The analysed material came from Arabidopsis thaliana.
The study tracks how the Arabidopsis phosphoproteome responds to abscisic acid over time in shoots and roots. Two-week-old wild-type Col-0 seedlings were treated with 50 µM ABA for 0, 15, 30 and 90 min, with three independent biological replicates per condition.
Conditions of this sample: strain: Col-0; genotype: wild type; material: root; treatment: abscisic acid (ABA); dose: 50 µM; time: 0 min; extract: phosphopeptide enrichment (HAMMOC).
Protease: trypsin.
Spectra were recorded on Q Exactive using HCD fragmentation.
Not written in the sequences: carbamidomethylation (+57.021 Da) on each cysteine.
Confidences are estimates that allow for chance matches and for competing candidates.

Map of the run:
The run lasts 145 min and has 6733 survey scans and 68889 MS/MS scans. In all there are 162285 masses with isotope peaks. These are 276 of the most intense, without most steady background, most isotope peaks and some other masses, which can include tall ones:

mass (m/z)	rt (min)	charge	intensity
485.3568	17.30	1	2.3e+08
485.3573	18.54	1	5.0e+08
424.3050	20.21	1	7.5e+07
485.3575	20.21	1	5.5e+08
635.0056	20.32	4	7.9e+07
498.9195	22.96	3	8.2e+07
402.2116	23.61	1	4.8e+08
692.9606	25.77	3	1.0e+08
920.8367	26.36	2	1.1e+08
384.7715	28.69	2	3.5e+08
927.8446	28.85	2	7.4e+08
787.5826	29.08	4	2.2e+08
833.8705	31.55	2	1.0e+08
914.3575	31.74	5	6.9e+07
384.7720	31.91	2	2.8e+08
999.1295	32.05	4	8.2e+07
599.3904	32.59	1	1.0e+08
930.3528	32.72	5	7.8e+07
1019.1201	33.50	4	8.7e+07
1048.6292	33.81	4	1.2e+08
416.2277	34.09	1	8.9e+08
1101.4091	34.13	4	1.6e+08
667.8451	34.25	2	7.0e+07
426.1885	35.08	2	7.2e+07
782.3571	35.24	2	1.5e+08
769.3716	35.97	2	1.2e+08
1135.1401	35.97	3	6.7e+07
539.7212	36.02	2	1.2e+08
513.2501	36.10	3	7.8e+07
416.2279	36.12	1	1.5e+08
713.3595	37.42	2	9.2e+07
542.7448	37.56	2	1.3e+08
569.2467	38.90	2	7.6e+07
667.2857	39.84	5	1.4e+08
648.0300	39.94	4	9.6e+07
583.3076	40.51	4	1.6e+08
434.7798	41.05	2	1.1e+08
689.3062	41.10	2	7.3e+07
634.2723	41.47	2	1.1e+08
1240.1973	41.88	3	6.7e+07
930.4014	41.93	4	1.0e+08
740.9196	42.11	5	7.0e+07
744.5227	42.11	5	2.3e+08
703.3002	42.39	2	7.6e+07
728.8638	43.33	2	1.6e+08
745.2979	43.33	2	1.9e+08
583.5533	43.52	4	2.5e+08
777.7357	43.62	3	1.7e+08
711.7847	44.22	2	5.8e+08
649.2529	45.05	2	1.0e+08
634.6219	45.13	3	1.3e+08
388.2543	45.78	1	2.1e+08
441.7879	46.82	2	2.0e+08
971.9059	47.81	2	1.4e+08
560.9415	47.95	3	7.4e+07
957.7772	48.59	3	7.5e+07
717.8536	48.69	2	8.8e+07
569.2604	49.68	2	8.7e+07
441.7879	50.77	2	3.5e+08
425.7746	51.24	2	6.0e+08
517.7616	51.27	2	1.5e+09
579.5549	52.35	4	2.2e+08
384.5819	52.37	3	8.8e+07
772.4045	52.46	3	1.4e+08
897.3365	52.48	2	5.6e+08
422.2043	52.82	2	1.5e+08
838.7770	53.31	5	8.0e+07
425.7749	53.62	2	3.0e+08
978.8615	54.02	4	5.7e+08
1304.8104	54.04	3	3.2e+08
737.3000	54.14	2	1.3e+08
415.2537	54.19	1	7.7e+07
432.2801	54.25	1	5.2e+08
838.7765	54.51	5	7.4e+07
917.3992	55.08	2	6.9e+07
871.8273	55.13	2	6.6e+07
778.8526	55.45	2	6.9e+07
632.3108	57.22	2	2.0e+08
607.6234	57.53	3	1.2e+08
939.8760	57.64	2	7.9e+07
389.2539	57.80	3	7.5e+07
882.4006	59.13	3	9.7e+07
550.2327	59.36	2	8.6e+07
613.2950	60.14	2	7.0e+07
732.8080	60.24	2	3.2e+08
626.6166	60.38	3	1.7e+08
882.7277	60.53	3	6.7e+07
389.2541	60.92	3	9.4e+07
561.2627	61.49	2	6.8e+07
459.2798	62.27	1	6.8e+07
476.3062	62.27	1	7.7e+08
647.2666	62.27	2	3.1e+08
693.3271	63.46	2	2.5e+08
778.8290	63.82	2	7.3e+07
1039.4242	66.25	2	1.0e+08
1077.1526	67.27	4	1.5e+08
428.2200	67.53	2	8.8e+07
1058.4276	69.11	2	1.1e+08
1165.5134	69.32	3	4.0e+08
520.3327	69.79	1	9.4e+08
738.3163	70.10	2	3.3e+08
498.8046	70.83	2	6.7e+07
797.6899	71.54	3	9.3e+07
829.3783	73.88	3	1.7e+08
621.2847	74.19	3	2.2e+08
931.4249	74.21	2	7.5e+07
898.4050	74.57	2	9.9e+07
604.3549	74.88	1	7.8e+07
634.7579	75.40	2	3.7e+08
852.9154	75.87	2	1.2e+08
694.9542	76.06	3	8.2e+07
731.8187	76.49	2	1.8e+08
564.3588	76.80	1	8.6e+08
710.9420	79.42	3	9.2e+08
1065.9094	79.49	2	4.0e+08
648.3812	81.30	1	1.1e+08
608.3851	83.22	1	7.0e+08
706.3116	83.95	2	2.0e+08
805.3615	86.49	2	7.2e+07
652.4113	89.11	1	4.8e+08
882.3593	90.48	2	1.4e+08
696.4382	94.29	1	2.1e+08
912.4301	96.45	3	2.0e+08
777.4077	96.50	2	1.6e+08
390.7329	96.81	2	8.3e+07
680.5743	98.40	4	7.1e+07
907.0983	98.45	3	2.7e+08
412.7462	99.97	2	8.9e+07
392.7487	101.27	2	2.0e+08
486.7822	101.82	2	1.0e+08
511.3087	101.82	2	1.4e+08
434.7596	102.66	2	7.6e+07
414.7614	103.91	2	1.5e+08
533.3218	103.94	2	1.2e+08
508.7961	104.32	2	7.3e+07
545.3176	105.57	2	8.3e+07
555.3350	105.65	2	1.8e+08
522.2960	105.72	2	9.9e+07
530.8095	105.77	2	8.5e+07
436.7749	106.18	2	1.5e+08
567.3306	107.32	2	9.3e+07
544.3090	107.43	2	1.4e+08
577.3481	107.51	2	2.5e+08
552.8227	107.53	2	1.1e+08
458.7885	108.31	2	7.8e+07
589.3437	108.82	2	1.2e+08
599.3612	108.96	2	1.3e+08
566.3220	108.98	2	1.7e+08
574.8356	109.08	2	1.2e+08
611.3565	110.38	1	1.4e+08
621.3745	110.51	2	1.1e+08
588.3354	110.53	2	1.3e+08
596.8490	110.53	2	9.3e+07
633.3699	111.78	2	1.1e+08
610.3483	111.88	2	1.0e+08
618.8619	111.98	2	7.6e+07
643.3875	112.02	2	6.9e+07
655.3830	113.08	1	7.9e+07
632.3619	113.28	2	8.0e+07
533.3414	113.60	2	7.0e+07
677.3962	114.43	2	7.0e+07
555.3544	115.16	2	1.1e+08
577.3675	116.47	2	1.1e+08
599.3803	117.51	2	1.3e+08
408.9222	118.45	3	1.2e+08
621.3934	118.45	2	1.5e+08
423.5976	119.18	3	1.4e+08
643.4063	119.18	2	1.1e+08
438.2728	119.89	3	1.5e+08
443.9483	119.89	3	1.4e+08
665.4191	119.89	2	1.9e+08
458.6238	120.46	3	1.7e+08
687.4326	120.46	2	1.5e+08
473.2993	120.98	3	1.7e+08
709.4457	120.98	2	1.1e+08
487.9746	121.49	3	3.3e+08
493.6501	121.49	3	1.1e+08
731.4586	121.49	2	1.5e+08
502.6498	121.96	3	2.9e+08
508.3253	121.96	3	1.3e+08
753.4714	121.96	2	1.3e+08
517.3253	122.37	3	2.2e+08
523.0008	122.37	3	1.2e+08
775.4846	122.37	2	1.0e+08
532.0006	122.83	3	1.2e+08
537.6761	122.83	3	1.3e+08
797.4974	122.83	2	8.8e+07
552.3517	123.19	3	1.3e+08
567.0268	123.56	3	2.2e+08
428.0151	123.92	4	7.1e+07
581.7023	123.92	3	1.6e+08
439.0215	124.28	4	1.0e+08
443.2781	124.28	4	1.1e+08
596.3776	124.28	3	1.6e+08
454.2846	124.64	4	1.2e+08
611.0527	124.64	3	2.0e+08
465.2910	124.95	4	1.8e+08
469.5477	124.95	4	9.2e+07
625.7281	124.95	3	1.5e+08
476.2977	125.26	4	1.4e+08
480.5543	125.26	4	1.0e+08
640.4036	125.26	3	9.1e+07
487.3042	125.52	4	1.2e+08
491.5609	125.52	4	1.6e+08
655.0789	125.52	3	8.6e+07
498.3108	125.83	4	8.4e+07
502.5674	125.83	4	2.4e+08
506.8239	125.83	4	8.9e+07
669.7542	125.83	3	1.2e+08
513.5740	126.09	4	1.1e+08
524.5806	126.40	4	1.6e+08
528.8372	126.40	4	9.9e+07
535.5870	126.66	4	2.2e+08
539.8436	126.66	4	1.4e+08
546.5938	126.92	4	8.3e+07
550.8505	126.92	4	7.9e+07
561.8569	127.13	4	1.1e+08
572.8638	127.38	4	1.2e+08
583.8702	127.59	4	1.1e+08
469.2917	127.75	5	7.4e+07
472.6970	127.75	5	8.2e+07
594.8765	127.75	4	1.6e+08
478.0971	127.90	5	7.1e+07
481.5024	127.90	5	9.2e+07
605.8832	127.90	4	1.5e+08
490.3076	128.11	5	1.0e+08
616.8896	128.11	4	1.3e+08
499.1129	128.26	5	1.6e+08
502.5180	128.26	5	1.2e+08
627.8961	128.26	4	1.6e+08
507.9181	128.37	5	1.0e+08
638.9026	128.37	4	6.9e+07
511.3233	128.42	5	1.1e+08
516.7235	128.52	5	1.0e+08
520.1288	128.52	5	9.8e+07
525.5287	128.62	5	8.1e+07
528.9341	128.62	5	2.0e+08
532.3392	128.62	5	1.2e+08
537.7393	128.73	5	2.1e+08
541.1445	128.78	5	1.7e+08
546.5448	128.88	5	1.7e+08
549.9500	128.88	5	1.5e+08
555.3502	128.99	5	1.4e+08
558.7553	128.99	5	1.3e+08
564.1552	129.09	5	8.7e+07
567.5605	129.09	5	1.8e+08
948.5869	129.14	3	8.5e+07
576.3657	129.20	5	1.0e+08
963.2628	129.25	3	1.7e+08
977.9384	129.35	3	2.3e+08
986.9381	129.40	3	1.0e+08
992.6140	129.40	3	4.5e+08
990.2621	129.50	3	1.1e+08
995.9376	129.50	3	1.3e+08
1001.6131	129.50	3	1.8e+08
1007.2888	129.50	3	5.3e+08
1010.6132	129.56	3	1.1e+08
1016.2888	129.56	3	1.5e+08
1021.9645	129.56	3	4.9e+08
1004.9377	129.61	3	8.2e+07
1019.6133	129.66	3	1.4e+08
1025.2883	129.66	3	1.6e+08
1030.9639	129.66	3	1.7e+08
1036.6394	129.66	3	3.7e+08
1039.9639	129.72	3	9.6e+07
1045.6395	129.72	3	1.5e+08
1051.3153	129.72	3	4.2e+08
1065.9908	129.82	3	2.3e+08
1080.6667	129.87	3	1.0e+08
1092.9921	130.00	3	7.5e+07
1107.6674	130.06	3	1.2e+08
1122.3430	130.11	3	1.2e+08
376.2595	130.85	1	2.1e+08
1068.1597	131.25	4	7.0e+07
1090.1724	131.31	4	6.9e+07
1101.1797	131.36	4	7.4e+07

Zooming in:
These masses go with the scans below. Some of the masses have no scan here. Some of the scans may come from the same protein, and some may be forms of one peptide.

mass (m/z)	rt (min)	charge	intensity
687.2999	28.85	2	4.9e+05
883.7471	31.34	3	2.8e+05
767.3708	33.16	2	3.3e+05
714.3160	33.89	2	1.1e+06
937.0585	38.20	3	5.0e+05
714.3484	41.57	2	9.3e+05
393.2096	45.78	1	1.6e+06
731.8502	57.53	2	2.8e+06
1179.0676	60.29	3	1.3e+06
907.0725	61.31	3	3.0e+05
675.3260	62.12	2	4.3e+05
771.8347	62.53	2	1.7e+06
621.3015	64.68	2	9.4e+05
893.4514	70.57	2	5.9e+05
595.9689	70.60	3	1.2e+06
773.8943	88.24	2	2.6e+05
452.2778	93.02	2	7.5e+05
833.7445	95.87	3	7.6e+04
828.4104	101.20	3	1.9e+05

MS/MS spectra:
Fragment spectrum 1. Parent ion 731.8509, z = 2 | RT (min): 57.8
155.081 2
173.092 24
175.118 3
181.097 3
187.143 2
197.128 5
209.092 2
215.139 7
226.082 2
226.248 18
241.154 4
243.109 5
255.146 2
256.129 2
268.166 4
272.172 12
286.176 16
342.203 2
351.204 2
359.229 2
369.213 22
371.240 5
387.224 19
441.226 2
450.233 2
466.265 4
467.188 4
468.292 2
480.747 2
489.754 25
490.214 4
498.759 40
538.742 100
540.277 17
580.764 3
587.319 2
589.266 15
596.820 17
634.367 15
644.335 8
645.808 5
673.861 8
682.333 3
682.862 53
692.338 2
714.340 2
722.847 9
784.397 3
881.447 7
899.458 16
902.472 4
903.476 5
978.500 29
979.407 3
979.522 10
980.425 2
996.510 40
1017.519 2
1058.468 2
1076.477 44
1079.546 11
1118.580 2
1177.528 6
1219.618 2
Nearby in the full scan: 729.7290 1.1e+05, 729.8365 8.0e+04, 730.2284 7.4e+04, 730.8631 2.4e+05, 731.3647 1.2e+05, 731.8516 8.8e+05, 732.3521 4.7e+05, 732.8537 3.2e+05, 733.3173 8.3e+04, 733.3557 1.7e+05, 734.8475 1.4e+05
Peak identities:
175.118,y1 +R
272.172,y2 +P
371.240,y3 +V
587.319,y5 +SE
644.335,y6 +G
490.214,y9^2 +PAS(ph)
1076.477,y10 +P
538.742,y10^2
1177.528,y11 +T
589.266,y11^2
645.808,y12^2 +L
173.092,b2 +TA
286.176,b3 +L
387.224,b4 +T
255.146,y2-17
784.397,y8-98
881.447,y9-98
441.226,y9-98^2
978.500,y10-98
1058.468,y10-18
489.754,y10-98^2
1079.546,y11-98
540.277,y11-98^2
596.820,y12-98^2
155.081,b2-18
268.166,b3-18
369.213,b4-18
466.265,b5-18
359.229,a4
682.862,prec-98^2
722.847,prec-18^2
187.143,internal-LT-28
197.128,internal-VP
215.139,internal-LT
Possible sequences:
  TALTPPAS(ph)GSEVPR 0.98

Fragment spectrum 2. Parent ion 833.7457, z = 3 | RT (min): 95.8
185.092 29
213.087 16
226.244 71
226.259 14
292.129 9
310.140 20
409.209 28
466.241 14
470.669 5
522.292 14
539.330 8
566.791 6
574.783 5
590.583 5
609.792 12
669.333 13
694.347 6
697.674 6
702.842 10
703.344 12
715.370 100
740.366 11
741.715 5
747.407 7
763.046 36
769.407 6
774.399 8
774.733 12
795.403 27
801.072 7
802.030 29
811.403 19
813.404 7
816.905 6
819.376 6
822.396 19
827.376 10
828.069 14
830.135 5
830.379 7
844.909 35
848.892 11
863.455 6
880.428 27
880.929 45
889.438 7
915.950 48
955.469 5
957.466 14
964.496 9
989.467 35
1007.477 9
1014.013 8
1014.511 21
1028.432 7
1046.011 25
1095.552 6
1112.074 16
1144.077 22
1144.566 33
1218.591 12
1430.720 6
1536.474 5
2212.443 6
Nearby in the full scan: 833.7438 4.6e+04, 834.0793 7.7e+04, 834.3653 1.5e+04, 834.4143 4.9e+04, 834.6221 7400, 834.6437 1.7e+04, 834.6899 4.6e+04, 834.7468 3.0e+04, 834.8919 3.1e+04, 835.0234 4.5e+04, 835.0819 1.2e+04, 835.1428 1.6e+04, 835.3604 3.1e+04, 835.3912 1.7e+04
Peak identities:
466.241,y4
574.783,y9^2
715.370,y12^2 +PAL
844.909,y15^2 +GSD
880.428,y16^2 +A
915.950,y17^2 +A
989.467,y18^2 +M(ox)
1046.011,y19^2 +L
1095.552,y20^2 +V
1144.077,y21^2 +P
763.046,y21^3
795.403,y22^3 +P
213.087,b2 +DP
310.140,b3 +P
409.209,b4 +V
522.292,b5 +L
669.333,b6 +M(ox)
740.366,b7 +A
811.403,b8 +A
957.466,y18-64^2
1014.013,y19-64^2
1112.074,y21-64^2
292.129,b3-18
747.407,b8-64
185.092,a2
828.069,prec-17^3
880.929,y16^2 M+1
Possible sequences:
  DPPVLM(ox)AAGSDPALWQRPDSFGR 0.99

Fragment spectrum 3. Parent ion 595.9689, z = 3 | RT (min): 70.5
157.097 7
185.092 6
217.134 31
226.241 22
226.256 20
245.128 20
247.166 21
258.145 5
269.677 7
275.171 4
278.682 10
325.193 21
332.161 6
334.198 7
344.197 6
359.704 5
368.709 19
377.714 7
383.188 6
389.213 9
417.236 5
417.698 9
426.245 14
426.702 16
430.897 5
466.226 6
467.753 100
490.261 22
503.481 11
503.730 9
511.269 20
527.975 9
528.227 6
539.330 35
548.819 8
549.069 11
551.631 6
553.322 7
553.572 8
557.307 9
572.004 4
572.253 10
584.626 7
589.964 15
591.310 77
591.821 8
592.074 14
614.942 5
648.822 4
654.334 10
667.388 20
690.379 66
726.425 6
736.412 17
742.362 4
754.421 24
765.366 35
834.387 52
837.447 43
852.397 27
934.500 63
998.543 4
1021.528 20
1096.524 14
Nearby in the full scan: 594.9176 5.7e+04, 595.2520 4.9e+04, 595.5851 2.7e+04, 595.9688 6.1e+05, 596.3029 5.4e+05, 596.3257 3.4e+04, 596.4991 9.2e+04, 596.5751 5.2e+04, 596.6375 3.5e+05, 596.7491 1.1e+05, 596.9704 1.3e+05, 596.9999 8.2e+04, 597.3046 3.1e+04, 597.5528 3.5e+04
Peak identities:
275.171,y2 +QK
389.213,y3 +N
490.261,y4 +T
591.310,y5 +T
690.379,y6 +V
837.447,y7 +F
934.500,y8 +P
467.753,y8^2
1021.528,y9 +S
511.269,y9^2
765.366,b6
383.188,b6^2
852.397,b7 +S
426.702,b7^2
1096.524,b9 +PF
648.822,b11^2 +VT
258.145,y2-17
426.245,b4-98
539.330,b5-98
667.388,b6-98
334.198,b6-98^2
754.421,b7-98
834.387,b7-18
377.714,b7-98^2
417.698,b7-18^2
466.226,b8-18^2
998.543,b9-98
589.964,prec-18^3
157.097,internal-SP-28
185.092,internal-SP
217.134,internal-PF-28
245.128,internal-PF
332.161,internal-SPF
344.197,internal-PFV
Possible sequences:
  RLSS(ph)LQSPFVTTNQK 0.60
  RLS(ph)SLQSPFVTTNQK 0.35

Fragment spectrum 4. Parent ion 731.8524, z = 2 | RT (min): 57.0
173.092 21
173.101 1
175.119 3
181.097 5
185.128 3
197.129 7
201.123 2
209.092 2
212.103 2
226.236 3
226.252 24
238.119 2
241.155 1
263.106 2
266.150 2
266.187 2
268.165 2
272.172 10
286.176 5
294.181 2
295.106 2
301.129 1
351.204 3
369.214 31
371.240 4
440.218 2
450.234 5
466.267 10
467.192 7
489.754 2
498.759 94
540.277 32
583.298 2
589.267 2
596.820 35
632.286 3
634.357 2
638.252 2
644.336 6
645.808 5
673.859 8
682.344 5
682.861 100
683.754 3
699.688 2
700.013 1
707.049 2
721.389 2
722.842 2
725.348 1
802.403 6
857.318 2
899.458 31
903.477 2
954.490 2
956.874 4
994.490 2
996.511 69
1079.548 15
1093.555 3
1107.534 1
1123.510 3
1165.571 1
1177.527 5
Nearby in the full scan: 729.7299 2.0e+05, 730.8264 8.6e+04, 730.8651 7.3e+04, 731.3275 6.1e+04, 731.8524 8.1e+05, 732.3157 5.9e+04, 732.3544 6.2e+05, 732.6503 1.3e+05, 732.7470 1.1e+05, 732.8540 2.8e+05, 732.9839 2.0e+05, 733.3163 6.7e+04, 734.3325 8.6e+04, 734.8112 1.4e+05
The same precursor as scan 1. A modification may sit on another residue here, which would move the fragments between the two sites. The peaks in common include that scan's b3, y1, y2, y3, y6, y11, y11^2 and y12^2.
Peak identities:
175.119,y1 +R
272.172,y2 +P
371.240,y3 +V
644.336,y6 +GSE
802.403,y8 +AS
899.458,y9 +P
450.234,y9^2
996.511,y10 +P
498.759,y10^2
1177.527,y11 +T(ph)
589.267,y11^2
645.808,y12^2 +L
173.092,b2 +TA
286.176,b3 +L
467.192,b4 +T(ph)
489.754,y10-18^2
1079.548,y11-98
540.277,y11-98^2
596.820,y12-98^2
268.165,b3-18
369.214,b4-98
466.267,b5-98
634.357,b7-98
721.389,b8-98
994.490,b11-98
1093.555,b12-98
682.861,prec-98^2
722.842,prec-18^2
185.128,internal-AL
197.129,internal-VP
266.150,internal-PPA
295.106,internal-LT(ph)
Possible sequences:
  TALT(ph)PPASGSEVPR 0.99

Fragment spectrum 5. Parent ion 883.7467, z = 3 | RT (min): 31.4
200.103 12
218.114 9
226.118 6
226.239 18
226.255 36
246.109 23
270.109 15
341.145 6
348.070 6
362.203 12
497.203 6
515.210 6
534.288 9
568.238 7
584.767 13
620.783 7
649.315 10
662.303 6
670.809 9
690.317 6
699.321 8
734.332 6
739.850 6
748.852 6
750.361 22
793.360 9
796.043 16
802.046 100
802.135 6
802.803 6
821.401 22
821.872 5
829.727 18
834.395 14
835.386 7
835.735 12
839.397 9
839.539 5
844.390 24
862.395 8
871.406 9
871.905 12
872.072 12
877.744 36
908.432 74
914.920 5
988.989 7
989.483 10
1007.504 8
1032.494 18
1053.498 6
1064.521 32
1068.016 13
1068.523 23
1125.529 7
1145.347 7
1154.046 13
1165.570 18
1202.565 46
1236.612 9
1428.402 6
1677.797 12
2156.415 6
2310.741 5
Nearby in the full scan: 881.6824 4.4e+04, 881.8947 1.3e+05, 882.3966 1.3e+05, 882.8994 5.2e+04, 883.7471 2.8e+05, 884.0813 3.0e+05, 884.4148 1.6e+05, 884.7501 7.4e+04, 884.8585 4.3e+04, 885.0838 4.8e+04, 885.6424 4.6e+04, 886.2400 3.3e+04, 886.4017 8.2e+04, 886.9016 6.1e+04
Peak identities:
362.203,y3 +SQK
534.288,y5 +TA
649.315,y6 +D
750.361,y7 +T
821.401,y8 +A
908.432,y9 +S
1007.504,y10 +V
1064.521,y11 +G
1165.570,y12 +T
1236.612,y13 +A
1677.797,y17
839.397,y17^2
988.989,y20^2 +GNK
1032.494,y21^2 +S
1068.016,y22^2 +A
1125.529,y23^2 +D
1154.046,y24^2 +G
1202.565,y25^2 +P
802.046,y25^3
246.109,b3 +SGT
515.210,b6 +PGD
793.360,b17^2
821.872,b18^2 +G
871.406,b19^2 +V
914.920,b20^2 +S
989.483,y10-18
497.203,b6-18
568.238,b7-18
862.395,b19-18^2
218.114,a3
877.744,prec-18^3
226.118,internal-PQ
270.109,internal-PGD
341.145,internal-PGDA
871.905,b19^2 M+1
1068.523,y22^2 M+1
Possible sequences:
  SGTPGDASGNKPQTDATGVSATDTASQK 0.99

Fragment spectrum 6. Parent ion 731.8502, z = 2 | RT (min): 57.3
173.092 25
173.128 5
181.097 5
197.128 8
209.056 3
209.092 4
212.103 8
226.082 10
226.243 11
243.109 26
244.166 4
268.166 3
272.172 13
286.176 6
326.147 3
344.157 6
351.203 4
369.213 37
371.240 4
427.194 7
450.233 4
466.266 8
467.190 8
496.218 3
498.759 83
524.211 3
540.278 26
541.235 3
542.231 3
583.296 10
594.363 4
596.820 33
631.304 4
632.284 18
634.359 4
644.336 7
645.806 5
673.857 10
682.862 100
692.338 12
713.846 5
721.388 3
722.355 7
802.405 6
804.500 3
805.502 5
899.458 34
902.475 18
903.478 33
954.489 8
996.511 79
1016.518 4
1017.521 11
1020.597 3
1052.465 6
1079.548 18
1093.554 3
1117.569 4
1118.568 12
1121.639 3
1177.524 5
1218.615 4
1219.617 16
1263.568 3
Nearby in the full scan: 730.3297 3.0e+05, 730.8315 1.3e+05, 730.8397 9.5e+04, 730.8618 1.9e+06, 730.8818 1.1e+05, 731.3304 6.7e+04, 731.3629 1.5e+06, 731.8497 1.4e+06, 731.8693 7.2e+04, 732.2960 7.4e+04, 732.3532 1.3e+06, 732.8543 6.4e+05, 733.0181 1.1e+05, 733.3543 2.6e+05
The same precursor as scan 1 and at about the same time. A modification may sit on another residue here, which would move the fragments between the two sites. The peaks in common include that scan's b2, b3, y2, y3, y6, y11 and y12^2.
Peak identities:
272.172,y2 +PR
371.240,y3 +V
644.336,y6 +GSE
802.405,y8 +AS
899.458,y9 +P
450.233,y9^2
996.511,y10 +P
498.759,y10^2
1177.524,y11 +T(ph)
645.806,y12^2 +L
173.092,b2 +TA
286.176,b3 +L
467.190,b4 +T(ph)
1079.548,y11-98
540.278,y11-98^2
596.820,y12-98^2
268.166,b3-18
369.213,b4-98
466.266,b5-98
634.359,b7-98
721.388,b8-98
1093.554,b12-98
682.862,prec-98^2
197.128,internal-VP
Possible sequences:
  TALT(ph)PPASGSEVPR 0.99

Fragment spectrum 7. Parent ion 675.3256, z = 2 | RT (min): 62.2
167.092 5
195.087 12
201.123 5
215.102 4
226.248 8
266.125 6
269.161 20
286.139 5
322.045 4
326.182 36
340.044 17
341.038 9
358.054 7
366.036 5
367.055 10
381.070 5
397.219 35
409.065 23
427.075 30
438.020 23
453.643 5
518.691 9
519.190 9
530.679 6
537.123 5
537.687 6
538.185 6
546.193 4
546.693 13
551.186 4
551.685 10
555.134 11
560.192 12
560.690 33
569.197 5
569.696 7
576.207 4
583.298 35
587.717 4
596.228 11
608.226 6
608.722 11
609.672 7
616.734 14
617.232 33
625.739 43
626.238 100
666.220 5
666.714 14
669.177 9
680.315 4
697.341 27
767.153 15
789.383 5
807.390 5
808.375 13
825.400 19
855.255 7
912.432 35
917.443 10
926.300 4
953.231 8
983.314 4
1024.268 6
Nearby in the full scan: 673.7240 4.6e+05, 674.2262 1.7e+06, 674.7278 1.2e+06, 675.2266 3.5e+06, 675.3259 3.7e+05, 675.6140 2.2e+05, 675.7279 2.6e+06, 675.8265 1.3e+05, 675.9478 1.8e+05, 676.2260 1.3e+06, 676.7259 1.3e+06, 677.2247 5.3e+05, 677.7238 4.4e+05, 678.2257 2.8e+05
Peak identities:
789.383,y7
917.443,y9 +GA
286.139,b3 +DLG
201.123,a2
Possible sequences:
  DLGFGADASNINR 0.90

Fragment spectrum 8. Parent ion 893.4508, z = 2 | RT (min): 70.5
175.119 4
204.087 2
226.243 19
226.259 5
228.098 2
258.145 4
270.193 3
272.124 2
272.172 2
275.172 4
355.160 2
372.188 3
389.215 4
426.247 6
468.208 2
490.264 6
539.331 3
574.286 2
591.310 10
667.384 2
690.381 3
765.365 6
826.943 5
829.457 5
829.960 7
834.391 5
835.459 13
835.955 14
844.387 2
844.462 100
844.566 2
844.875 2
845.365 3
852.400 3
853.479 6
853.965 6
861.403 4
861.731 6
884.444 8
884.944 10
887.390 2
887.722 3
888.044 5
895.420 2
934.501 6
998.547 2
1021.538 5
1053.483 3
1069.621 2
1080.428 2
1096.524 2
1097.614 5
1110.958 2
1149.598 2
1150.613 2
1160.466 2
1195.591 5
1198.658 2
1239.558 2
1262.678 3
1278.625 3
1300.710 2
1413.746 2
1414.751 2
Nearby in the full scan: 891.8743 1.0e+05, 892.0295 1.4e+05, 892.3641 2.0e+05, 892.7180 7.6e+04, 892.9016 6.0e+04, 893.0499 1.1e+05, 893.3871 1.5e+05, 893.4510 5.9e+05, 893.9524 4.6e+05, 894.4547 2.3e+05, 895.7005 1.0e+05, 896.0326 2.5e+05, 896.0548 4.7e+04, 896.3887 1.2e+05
Peak identities:
275.172,y2 +QK
389.215,y3 +N
490.264,y4 +T
591.310,y5 +T
690.381,y6 +V
934.501,y8 +PF
1021.538,y9 +S
1149.598,y10 +Q
1262.678,y11 +L
270.193,b2 +RL
765.365,b6
852.400,b7 +S
1096.524,b9 +PF
1195.591,b10 +V
258.145,y2-17
372.188,y3-17
574.286,y5-17
426.247,b4-98
539.331,b5-98
667.384,b6-98
834.391,b7-18
998.547,b9-98
1097.614,b10-98
1198.658,b11-98
1278.625,b11-18
1413.746,b13-98
844.462,prec-98^2
884.444,prec-18^2
884.944,prec-17^2
1414.751,b13-98 M+1
Possible sequences:
  RLSS(ph)LQSPFVTTNQK 0.70
  RLS(ph)SLQSPFVTTNQK 0.25

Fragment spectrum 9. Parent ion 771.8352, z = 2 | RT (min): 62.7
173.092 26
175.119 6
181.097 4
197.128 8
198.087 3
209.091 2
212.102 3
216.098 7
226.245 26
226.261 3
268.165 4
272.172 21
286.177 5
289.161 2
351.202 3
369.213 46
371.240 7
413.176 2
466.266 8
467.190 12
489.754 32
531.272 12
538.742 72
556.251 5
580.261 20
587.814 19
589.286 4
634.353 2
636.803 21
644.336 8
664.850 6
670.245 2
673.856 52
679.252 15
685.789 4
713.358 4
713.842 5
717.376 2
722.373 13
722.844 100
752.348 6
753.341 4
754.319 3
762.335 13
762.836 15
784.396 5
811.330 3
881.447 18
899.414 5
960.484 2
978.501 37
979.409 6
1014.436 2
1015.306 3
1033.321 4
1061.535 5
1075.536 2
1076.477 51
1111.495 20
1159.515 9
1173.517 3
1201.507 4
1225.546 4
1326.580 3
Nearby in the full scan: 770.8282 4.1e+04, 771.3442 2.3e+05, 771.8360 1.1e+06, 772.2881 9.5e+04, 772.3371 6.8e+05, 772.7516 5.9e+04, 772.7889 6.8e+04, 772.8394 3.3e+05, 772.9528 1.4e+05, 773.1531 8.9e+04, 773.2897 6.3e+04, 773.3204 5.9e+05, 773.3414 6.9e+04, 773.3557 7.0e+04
Compared with scan 4, this peptide measures about 79.97 Da heavier. Recurring here: scan 4's b2, b3, b4, y1, y2, y3 and y6. Moved by the same mass, divided by the ion's charge: that scan's y10 to 1076.477, y10^2 to 538.742, y12^2 to 685.789.
Peak identities:
175.119,y1 +R
272.172,y2 +P
371.240,y3 +V
644.336,y6 +GSE
811.330,y7 +S(ph)
1076.477,y10 +PPA
538.742,y10^2
685.789,y12^2 +LT(ph)
173.092,b2 +TA
286.177,b3 +L
467.190,b4 +T(ph)
713.358,y7-98
784.396,y8-98
881.447,y9-98
978.501,y10-98
489.754,y10-98^2
1159.515,y11-98
580.261,y11-98^2
636.803,y12-98^2
268.165,b3-18
369.213,b4-98
466.266,b5-98
634.353,b7-98
1173.517,b12-98
722.844,prec-98^2
197.128,internal-VP
Possible sequences:
  TALT(ph)PPAS(ph)GSEVPR 0.95
Likely interfering peptide: QSTNPDFYNWNR [z=2] - b2 216.098, y2 289.161, y4 589.286, y5 752.348, y6 899.414, y7 1014.436, y8 1111.495, y9 1225.546, y10 1326.580

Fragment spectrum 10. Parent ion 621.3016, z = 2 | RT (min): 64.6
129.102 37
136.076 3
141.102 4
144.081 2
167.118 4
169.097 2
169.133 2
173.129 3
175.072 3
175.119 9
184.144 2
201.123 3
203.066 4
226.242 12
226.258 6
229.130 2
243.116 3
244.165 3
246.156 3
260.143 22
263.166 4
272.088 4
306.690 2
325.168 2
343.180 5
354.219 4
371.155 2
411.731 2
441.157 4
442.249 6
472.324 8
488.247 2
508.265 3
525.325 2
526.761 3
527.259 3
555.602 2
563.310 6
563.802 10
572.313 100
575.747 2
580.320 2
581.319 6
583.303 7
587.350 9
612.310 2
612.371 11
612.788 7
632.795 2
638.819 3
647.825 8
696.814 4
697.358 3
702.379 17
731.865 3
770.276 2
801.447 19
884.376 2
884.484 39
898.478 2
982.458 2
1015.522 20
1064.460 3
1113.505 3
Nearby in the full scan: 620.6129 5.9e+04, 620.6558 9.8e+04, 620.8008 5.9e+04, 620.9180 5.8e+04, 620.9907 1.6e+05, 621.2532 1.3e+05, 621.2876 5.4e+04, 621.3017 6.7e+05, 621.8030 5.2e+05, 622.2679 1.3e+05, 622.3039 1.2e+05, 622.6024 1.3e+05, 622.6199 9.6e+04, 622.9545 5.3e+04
Peak identities:
175.119,y1 +R
246.156,y2 +A
472.324,y4 +LI
587.350,y5 +D
702.379,y6 +D
801.447,y7 +V
982.458,y8 +T(ph)
1113.505,y9 +M
260.143,b2 +KM
441.157,b3 +T(ph)
770.276,b6 +VDD
229.130,y2-17
884.484,y8-98
1015.522,y9-98
508.265,y9-98^2
243.116,b2-17
343.180,b3-98
442.249,b4-98
898.478,b8-98
572.313,prec-98^2
612.788,prec-17^2
Possible sequences:
  KMT(ph)VDDLIAR 0.99

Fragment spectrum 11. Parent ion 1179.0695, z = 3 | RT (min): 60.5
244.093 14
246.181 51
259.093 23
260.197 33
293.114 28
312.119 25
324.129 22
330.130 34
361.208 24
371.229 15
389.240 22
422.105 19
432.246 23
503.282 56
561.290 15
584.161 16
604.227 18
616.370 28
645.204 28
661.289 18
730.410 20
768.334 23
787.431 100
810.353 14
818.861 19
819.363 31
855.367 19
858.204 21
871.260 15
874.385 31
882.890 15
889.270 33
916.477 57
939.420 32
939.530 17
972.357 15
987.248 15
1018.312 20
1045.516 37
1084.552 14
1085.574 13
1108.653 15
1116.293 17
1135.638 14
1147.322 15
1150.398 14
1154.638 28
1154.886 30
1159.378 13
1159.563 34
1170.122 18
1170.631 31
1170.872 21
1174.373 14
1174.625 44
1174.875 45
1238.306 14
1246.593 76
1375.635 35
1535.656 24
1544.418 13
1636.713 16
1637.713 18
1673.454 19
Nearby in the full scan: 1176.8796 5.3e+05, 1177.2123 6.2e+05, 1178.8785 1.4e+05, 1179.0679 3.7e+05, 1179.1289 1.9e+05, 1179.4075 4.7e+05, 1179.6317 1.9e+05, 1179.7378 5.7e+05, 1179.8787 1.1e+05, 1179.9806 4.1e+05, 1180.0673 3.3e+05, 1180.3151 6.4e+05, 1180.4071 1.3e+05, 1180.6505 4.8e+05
Peak identities:
260.197,y2 +IK
389.240,y3 +E
503.282,y4 +N
616.370,y5 +L
730.410,y6 +N
787.431,y7 +G
916.477,y8 +E
1045.516,y9 +E
1159.563,y10 +N
1246.593,y11 +S
1375.635,y12 +E
1535.656,y13 +C
768.334,y13^2
1636.713,y14 +T
818.861,y14^2
882.890,y15^2 +Q
858.204,b7
987.248,b8 +E
1116.293,b9 +E
371.229,y3-18
810.353,y14-17^2
645.204,b6-98
889.270,b8-98
1018.312,b9-98
1544.418,b13-98
1673.454,b14-98
244.093,internal-NE
259.093,internal-EE
819.363,y14^2 M+1
1637.713,y14 M+1
Possible sequences:
  SEDS(ph)DEDEES(ph)DDEEQTCESNEEGNLNEIK 0.50
  S(ph)EDSDEDEES(ph)DDEEQTCESNEEGNLNEIK 0.45

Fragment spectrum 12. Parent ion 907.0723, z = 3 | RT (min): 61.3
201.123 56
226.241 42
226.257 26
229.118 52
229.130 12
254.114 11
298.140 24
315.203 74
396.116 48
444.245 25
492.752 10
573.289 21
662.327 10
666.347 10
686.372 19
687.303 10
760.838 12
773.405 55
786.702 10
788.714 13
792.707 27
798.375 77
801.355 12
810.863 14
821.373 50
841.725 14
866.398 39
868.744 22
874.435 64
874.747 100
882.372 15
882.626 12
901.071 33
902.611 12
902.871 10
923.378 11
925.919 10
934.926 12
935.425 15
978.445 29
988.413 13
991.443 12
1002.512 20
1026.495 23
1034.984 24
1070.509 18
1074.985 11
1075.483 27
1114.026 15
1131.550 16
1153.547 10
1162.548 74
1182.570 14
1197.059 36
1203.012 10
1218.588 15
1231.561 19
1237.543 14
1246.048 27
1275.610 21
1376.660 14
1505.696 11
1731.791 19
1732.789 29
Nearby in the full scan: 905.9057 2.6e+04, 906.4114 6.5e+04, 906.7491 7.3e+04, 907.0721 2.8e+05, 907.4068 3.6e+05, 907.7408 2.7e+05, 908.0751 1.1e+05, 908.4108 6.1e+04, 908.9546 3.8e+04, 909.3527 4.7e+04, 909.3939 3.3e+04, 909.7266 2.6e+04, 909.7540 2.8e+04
Peak identities:
315.203,y3 +PAK
444.245,y4 +E
573.289,y5 +E
686.372,y6 +L
773.405,y7 +S
1002.512,y9 +QT
1131.550,y10 +E
1218.588,y11 +S
1275.610,y12 +G
1376.660,y13 +T
1505.696,y14 +E
1731.791,y16 +PE
866.398,y16^2
934.926,y17^2 +H
978.445,y18^2 +S
1034.984,y19^2 +L
1070.509,y20^2 +A
1114.026,y21^2 +S
1162.548,y22^2 +P
1246.048,y23^2 +S(ph)
229.118,b2 +VE
396.116,b3 +S(ph)
988.413,b9
923.378,b17^2
1203.012,b22^2
492.752,y9-18^2
925.919,y17-18^2
1153.547,y22-18^2
1197.059,y23-98^2
1237.543,y23-17^2
298.140,b3-98
666.347,b7-98
201.123,a2
901.071,prec-18^3
935.425,y17^2 M+1
1732.789,y16 M+1
Possible sequences:
  VES(ph)PSALSHPEETGSEQTSLEEPAK 0.99

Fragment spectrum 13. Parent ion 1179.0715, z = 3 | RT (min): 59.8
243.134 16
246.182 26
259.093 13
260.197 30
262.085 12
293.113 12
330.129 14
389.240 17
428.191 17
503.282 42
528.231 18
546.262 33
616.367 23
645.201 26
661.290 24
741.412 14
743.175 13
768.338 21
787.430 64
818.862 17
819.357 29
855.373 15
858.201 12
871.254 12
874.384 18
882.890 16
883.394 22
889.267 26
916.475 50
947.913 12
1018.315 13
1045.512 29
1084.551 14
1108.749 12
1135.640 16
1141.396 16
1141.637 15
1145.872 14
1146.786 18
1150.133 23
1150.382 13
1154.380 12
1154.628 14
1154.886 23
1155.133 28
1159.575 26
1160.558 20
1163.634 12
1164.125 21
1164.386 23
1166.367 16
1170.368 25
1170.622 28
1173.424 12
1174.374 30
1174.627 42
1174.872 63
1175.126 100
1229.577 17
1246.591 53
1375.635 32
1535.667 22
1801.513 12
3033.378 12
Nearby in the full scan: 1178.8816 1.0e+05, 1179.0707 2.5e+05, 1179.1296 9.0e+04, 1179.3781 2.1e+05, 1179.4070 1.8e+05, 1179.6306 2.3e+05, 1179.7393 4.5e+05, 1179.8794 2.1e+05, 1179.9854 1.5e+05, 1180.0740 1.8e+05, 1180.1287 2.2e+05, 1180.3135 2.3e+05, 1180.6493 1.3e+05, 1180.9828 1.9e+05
Peak identities:
260.197,y2 +IK
389.240,y3 +E
503.282,y4 +N
616.367,y5 +L
787.430,y7 +GN
916.475,y8 +E
1045.512,y9 +E
1246.591,y11 +SN
1375.635,y12 +E
1535.667,y13 +C
768.338,y13^2
818.862,y14^2 +T
882.890,y15^2 +Q
743.175,b6
858.201,b7 +D
874.384,y15-17^2
645.201,b6-98
889.267,b8-98
1018.315,b9-98
1801.513,b15-98
819.357,y14^2 M+1
883.394,y15^2 M+1
Possible sequences:
  S(ph)EDSDEDEES(ph)DDEEQTCESNEEGNLNEIK 0.50
  SEDS(ph)DEDEES(ph)DDEEQTCESNEEGNLNEIK 0.50

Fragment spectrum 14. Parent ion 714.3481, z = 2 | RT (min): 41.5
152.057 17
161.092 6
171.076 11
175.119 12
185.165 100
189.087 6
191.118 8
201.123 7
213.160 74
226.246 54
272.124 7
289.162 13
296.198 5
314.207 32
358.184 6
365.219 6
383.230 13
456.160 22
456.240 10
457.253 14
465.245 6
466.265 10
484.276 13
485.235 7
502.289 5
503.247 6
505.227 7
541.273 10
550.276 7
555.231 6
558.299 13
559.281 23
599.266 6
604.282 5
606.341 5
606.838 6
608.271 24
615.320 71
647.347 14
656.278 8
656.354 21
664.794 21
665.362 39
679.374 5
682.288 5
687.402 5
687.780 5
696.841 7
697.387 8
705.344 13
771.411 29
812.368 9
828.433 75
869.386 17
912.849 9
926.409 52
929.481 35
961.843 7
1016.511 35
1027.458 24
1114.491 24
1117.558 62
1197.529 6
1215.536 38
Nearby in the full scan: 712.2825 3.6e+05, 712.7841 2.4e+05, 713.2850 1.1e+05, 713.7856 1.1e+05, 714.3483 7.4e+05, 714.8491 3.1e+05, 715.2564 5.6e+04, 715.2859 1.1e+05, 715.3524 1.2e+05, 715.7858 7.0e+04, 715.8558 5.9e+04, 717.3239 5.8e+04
Peak identities:
175.119,y1 +R
289.162,y2 +N
456.160,y3 +S(ph)
555.231,y4 +V
656.278,y5 +T
812.368,y7 +VG
869.386,y8 +G
926.409,y9 +G
1027.458,y10 +T
1114.491,y11 +S
1215.536,y12 +T
608.271,y12^2
213.160,b2 +LV
314.207,b3 +T
502.289,b5 +ST
358.184,y3-98
457.253,y4-98
558.299,y5-98
615.320,y6-98
771.411,y8-98
828.433,y9-98
929.481,y10-98
465.245,y10-98^2
505.227,y10-18^2
1016.511,y11-98
1117.558,y12-98
1197.529,y12-18
559.281,y12-98^2
599.266,y12-18^2
296.198,b3-18
383.230,b4-18
484.276,b5-18
697.387,b8-18
185.165,a2
665.362,prec-98^2
705.344,prec-18^2
161.092,internal-TS-28
171.076,internal-TS-18
189.087,internal-TS
201.123,internal-VT
Possible sequences:
  LVTSTGGVGTVS(ph)NR 0.99

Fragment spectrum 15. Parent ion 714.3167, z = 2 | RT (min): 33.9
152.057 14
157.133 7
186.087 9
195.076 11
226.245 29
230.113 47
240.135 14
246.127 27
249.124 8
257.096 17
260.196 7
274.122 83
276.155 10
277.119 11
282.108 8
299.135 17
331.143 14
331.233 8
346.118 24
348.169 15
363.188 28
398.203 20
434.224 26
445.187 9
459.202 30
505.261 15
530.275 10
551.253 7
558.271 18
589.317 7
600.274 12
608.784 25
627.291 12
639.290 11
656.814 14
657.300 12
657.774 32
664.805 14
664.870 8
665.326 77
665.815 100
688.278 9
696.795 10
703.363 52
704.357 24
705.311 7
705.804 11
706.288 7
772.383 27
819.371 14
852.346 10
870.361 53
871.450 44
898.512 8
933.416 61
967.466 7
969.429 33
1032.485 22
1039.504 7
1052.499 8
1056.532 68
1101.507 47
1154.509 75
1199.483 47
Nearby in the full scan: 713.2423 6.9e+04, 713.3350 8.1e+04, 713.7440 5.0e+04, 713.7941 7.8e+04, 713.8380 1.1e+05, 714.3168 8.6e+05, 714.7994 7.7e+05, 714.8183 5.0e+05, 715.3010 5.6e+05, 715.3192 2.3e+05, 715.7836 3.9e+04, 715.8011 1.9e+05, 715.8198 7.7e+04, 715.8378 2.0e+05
Peak identities:
276.155,y2 +EK
363.188,y3 +S
434.224,y4 +A
505.261,y5 +A
703.363,y7 +PT
870.361,y8 +S(ph)
969.429,y9 +V
1154.509,y11 +GQ
657.774,y12^2 +C
274.122,b2 +LC
331.143,b3 +G
459.202,b4 +Q
558.271,b5 +V
772.383,y8-98
852.346,y8-18
871.450,y9-98
1056.532,y11-98
608.784,y12-98^2
627.291,b6-98
967.466,b10-98
246.127,a2
530.275,a5
665.326,prec-98^2
705.311,prec-18^2
705.804,prec-17^2
186.087,internal-GQ
230.113,internal-AAS
346.118,internal-CGQ
445.187,internal-CGQV
Possible sequences:
  LCGQVS(ph)PTAASEK 0.99

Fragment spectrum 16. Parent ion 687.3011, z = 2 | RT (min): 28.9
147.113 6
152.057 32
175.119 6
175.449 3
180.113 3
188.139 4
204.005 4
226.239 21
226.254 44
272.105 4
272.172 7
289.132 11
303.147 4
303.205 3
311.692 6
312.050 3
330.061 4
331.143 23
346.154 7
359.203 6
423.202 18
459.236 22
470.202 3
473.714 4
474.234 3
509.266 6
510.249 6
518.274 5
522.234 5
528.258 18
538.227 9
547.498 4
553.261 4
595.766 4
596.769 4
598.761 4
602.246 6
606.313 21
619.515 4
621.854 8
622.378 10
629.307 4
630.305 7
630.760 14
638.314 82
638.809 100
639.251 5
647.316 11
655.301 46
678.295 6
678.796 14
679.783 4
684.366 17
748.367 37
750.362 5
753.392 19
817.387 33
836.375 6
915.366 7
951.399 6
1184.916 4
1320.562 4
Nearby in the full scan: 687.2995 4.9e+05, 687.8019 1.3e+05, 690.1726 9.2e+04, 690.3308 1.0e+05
Peak identities:
175.119,y1 +R
423.202,y3 +TM(ox)
538.227,y4 +D
748.367,y6 +PI
915.366,y7 +S(ph)
522.234,y8^2 +K
602.246,y9^2 +C
630.760,y10^2 +G
331.143,b3 +LGC
459.236,b4 +K
836.375,b7 +S(ph)PI
951.399,b8 +D
359.203,y3-64
474.234,y4-64
684.366,y6-64
817.387,y7-98
553.261,y9-98^2
598.761,y10-64^2
528.258,b5-98
303.147,a3
638.314,prec-98^2
655.301,prec-64^2
678.295,prec-18^2
678.796,prec-17^2
346.154,internal-GCK
Possible sequences:
  LGCKS(ph)PIDTM(ox)R 0.99

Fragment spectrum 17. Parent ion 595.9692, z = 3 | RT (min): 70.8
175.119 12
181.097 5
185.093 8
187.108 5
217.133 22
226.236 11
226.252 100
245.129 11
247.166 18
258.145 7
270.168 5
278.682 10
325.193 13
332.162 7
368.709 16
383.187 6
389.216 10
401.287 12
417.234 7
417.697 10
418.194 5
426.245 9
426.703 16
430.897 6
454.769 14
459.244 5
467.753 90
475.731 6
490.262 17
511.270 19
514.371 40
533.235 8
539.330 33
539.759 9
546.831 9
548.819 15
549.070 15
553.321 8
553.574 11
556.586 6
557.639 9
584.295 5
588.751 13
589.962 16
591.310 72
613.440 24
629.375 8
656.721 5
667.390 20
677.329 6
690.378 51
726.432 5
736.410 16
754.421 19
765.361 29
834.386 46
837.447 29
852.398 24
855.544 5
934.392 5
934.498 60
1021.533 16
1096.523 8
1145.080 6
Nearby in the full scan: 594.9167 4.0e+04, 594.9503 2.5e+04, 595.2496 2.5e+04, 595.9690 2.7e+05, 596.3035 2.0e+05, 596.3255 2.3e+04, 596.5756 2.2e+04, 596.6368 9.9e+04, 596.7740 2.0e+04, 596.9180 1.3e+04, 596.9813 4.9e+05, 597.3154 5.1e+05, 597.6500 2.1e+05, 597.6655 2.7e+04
Peak identities:
389.216,y3 +NQK
490.262,y4 +T
591.310,y5 +T
690.378,y6 +V
837.447,y7 +F
934.498,y8 +P
467.753,y8^2
1021.533,y9 +S
511.270,y9^2
765.361,b6
383.187,b6^2
852.398,b7 +S
426.703,b7^2
1096.523,b9 +PF
258.145,y2-17
459.244,y8-17^2
426.245,b4-98
539.330,b5-98
270.168,b5-98^2
667.390,b6-98
754.421,b7-98
834.386,b7-18
417.697,b7-18^2
418.194,b7-17^2
539.759,b9-18^2
589.962,prec-18^3
185.093,internal-SP
217.133,internal-PF-28
245.129,internal-PF
332.162,internal-SPF
Possible sequences:
  RLSS(ph)LQSPFVTTNQK 0.70
  RLS(ph)SLQSPFVTTNQK 0.25

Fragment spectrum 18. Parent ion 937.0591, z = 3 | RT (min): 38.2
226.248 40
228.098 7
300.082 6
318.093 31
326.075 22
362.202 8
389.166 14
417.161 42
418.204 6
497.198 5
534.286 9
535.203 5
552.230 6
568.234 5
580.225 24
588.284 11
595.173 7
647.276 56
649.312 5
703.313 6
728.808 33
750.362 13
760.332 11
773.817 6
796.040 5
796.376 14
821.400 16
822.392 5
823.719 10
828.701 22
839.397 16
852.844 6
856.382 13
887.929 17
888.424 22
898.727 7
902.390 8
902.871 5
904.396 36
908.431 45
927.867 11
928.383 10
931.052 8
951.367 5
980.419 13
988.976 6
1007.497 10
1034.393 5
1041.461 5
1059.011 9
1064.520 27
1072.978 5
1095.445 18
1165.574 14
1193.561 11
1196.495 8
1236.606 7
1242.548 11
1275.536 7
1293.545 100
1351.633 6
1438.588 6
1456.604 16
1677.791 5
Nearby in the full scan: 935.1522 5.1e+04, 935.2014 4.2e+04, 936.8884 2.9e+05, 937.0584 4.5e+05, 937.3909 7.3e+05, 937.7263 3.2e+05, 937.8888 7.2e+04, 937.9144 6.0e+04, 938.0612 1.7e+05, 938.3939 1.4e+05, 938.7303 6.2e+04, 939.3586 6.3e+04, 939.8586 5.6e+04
Against scan 5, the neutral mass is about 159.94 Da heavier. Shared peaks include scan 5's y9, y10, y11, y12, y13, y17, y17^2 and y20^2. Shifted by that mass, divided by the ion's charge: that scan's b19^2 to 951.367.
Peak identities:
362.202,y3 +SQK
534.286,y5 +TA
649.312,y6 +D
750.362,y7 +T
821.400,y8 +A
908.431,y9 +S
1007.497,y10 +V
1064.520,y11 +G
1165.574,y12 +T
1236.606,y13 +A
1351.633,y14 +D
1677.791,y17 +PQT
839.397,y17^2
988.976,y20^2 +GNK
1242.548,y25^2
828.701,y25^3
326.075,b3 +S(ph)GT
595.173,b6 +PGD
951.367,b19^2
1059.011,y22-98^2
1193.561,y25-98^2
228.098,b3-98
497.198,b6-98
568.234,b7-98
1034.393,b11-98
773.817,b16-98^2
852.844,b18-98^2
904.396,prec-98^3
931.052,prec-18^3
389.166,internal-TDAT
Possible sequences:
  S(ph)GTPGDAS(ph)GNKPQTDATGVSATDTASQK 0.55
  SGT(ph)PGDAS(ph)GNKPQTDATGVSATDTASQK 0.40

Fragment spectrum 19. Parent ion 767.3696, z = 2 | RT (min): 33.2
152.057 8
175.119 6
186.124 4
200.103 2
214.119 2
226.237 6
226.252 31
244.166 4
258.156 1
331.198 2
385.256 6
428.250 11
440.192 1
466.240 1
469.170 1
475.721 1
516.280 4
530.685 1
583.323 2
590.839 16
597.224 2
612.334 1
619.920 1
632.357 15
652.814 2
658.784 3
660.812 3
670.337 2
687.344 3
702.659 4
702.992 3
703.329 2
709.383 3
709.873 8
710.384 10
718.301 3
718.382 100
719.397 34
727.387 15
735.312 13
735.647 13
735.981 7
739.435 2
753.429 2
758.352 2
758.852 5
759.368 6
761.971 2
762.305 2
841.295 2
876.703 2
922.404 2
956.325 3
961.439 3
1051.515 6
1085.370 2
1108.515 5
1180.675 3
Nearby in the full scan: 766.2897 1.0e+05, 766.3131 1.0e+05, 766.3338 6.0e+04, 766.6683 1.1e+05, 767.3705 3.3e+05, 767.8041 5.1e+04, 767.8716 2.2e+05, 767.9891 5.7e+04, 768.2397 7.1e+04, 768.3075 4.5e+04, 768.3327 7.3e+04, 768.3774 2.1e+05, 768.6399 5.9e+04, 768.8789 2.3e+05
Peak identities: no assignments
Possible sequences: unassigned

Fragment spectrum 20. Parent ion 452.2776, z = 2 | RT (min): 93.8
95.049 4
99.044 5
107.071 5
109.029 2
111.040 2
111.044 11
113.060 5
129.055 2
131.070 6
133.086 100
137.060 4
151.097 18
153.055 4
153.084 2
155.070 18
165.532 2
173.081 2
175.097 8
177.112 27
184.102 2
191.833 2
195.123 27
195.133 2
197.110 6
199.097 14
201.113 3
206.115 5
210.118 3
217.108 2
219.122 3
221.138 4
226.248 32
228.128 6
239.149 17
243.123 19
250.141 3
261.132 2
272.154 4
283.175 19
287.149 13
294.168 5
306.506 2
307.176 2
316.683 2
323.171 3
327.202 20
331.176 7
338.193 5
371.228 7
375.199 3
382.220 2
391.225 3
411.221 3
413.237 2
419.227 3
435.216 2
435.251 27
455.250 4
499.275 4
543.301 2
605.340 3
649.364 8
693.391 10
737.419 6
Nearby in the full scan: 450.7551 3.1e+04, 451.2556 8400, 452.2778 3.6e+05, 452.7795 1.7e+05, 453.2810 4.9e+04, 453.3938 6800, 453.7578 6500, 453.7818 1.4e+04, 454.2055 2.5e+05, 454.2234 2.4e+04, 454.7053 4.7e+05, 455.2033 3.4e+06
Peak identities: no assignments
Possible sequences: none found

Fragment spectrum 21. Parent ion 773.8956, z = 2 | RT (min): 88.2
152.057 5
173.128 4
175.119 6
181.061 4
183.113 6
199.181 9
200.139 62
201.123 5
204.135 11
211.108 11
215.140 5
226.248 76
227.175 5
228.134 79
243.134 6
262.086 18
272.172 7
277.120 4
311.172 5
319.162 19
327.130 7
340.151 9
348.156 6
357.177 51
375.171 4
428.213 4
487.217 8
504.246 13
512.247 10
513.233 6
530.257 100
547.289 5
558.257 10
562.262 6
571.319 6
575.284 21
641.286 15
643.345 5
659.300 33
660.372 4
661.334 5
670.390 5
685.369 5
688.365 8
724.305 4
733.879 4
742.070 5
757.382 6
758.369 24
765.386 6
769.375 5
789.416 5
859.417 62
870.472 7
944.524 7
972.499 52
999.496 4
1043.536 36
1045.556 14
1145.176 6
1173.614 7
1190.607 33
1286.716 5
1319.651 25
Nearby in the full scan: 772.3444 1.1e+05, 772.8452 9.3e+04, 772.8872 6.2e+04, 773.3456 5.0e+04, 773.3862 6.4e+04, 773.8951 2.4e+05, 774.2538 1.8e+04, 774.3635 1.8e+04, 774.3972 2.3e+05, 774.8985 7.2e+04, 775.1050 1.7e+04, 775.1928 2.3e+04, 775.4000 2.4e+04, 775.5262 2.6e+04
Peak identities:
204.135,y2 +GK
319.162,y3 +N(deam)
530.257,y5 +PN
659.300,y6 +E
758.369,y7 +V
859.417,y8 +T
972.499,y9 +L
1043.536,y10 +A
1190.607,y11 +F
1319.651,y12 +E
228.134,b2 +NL
357.177,b3 +E
504.246,b4 +F
575.284,b5 +A
688.365,b6 +L
789.416,b7 +T
513.233,y5-17
641.286,y6-18
211.108,b2-17
340.151,b3-17
487.217,b4-17
558.257,b5-17
870.472,b8-18
200.139,a2
547.289,a5
660.372,a6
765.386,prec-17^2
173.128,internal-TV-28
183.113,internal-TV-18
201.123,internal-TV
215.140,internal-LT
243.134,internal-LE
277.120,internal-EF
327.130,internal-PNN(deam)
348.156,internal-EFA
Possible sequences:
  NLEFALTVEPNN(deam)GK 0.98

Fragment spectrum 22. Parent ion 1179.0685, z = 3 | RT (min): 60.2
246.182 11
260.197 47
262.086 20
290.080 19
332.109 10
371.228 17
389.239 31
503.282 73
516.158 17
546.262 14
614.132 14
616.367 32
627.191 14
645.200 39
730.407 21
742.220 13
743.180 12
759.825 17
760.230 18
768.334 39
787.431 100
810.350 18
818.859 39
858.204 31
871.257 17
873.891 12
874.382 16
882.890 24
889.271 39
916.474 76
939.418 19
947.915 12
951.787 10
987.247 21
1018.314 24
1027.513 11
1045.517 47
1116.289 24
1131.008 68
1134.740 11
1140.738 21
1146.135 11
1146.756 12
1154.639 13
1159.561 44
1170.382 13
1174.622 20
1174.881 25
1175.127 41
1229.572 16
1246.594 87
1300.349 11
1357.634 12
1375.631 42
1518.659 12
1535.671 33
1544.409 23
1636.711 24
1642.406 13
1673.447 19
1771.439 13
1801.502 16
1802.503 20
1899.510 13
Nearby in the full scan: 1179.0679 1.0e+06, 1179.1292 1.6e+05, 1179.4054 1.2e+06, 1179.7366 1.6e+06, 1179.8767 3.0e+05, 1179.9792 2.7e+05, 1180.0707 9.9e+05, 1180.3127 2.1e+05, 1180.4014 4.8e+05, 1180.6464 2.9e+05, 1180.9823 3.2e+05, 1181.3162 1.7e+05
Peak identities:
260.197,y2 +IK
389.239,y3 +E
503.282,y4 +N
616.367,y5 +L
730.407,y6 +N
787.431,y7 +G
916.474,y8 +E
1045.517,y9 +E
1159.561,y10 +N
1246.594,y11 +S
1375.631,y12 +E
1535.671,y13 +C
768.334,y13^2
1636.711,y14 +T
818.859,y14^2
882.890,y15^2 +Q
332.109,b3 +SED
614.132,b5 +S(ph)D
743.180,b6 +E
858.204,b7 +D
987.247,b8 +E
1116.289,b9 +E
1771.439,b14
371.228,y3-18
1027.513,y9-18
1229.572,y11-17
1357.634,y12-18
759.825,y13-17^2
810.350,y14-17^2
873.891,y15-18^2
874.382,y15-17^2
516.158,b5-98
645.200,b6-98
760.230,b7-98
889.271,b8-98
1018.314,b9-98
1300.349,b11-98
1544.409,b13-98
1673.447,b14-98
1801.502,b15-98
262.086,internal-TC
290.080,internal-CE
1802.503,b15-98 M+1
Possible sequences:
  SEDS(ph)DEDEES(ph)DDEEQTCESNEEGNLNEIK 0.90
  S(ph)EDSDEDEES(ph)DDEEQTCESNEEGNLNEIK 0.05

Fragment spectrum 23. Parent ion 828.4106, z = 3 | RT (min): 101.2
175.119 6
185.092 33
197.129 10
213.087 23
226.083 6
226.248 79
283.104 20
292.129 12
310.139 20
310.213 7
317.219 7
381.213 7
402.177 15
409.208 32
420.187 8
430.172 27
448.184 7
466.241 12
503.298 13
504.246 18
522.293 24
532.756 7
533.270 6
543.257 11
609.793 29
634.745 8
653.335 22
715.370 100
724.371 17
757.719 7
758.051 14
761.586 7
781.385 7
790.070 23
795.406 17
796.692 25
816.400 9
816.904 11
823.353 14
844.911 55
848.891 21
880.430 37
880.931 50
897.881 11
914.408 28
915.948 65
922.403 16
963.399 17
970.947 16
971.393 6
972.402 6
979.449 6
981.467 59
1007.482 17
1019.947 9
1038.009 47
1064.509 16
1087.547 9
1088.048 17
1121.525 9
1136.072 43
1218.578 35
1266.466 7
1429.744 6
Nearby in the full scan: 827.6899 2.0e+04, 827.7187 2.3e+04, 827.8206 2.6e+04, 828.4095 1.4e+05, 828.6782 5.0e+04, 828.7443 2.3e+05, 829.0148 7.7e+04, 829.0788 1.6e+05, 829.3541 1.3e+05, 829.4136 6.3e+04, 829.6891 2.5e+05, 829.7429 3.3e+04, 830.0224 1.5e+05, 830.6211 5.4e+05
Relative to scan 2, the neutral mass is about 16.01 Da lighter. Recurring here: that scan's b3, b4, b5, y4, y12^2, y15^2, y16^2 and y17^2. Shifted by that mass, divided by the ion's charge: scan 2's b6 to 653.335, b7 to 724.371, b8 to 795.406, y18^2 to 981.467, y19^2 to 1038.009.
Peak identities:
175.119,y1 +R
466.241,y4 +SFG
1429.744,y12
715.370,y12^2
816.400,y14^2 +SD
844.911,y15^2 +G
880.430,y16^2 +A
915.948,y17^2 +A
981.467,y18^2 +M
1038.009,y19^2 +L
1087.547,y20^2 +V
1136.072,y21^2 +P
757.719,y21^3
790.070,y22^3 +P
213.087,b2 +DP
310.139,b3 +P
409.208,b4 +V
522.293,b5 +L
653.335,b6 +M
724.371,b7 +A
795.406,b8 +A
292.129,b3-18
185.092,a2
381.213,a4
197.129,internal-PV
310.213,internal-PVL
758.051,y21^3 M+1
816.904,y14^2 M+1
880.931,y16^2 M+1
1088.048,y20^2 M+1
Possible sequences:
  DPPVLMAAGSDPALWQRPDSFGR 0.99

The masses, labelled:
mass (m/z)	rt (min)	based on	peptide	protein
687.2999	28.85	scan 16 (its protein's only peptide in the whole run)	LGCKS(ph)PIDTM(ox)R	GLX2-2 (rests on one peptide)
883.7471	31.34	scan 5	SGTPGDASGNKPQTDATGVSATDTASQK	At1g48610
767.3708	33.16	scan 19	no label	-
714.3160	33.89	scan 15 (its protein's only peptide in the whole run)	LCGQVS(ph)PTAASEK	Electron carrier/iron ion-binding protein (A0A178WNL1) (rests on one peptide)
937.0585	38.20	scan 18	S(ph)GTPGDAS(ph)GNKPQTDATGVSATDTASQK (site uncertain)	At1g48610
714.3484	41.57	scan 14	LVTSTGGVGTVS(ph)NR	non-specific serine/threonine protein kinase (A0A7G2DU36)
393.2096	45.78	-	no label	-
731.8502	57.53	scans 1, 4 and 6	TALT(ph)PPASGSEVPR	At1g48610
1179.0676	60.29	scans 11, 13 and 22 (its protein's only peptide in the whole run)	SEDS(ph)DEDEES(ph)DDEEQTCESNEEGNLNEIK (site uncertain)	Serine/threonine-protein kinase RIO2 (A0A7G2EQ83) (rests on one peptide)
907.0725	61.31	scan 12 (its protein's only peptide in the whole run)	VES(ph)PSALSHPEETGSEQTSLEEPAK	F4M15.4 (rests on one peptide)
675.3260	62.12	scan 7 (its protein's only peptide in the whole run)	DLGFGADASNINR	At3g48380 (rests on one peptide)
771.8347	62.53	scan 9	TALT(ph)PPAS(ph)GSEVPR	At1g48610
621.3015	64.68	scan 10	KMT(ph)VDDLIAR	At2g47970
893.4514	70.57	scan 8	RLSS(ph)LQSPFVTTNQK (site uncertain)	Transmembrane protein (A0A178VR18)
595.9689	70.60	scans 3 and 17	RLSS(ph)LQSPFVTTNQK (site uncertain)	Transmembrane protein (A0A178VR18)
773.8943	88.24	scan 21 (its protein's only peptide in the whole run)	NLEFALTVEPNN(deam)GK	GLX2-2 (rests on one peptide)
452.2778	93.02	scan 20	no label	-
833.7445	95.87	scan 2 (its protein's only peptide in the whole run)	DPPVLM(ox)AAGSDPALWQRPDSFGR	TSB1 (rests on one peptide)
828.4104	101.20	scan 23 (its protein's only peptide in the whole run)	DPPVLMAAGSDPALWQRPDSFGR	TSB1 (rests on one peptide)

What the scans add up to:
- Scans 1, 4, 5, 6, 9 and 18: 2 peptides of Putative DNA-binding protein At1g48610 (At1g48610, Q94AD1). These scans cover residues 4-45 of its 212 residues.
- Scans 16 and 21: 2 peptides of Hydroxyacylglutathione hydrolase cytoplasmic (GLX2-2, O24496). These scans cover residues 180-193 and 237-247 of its 258 residues.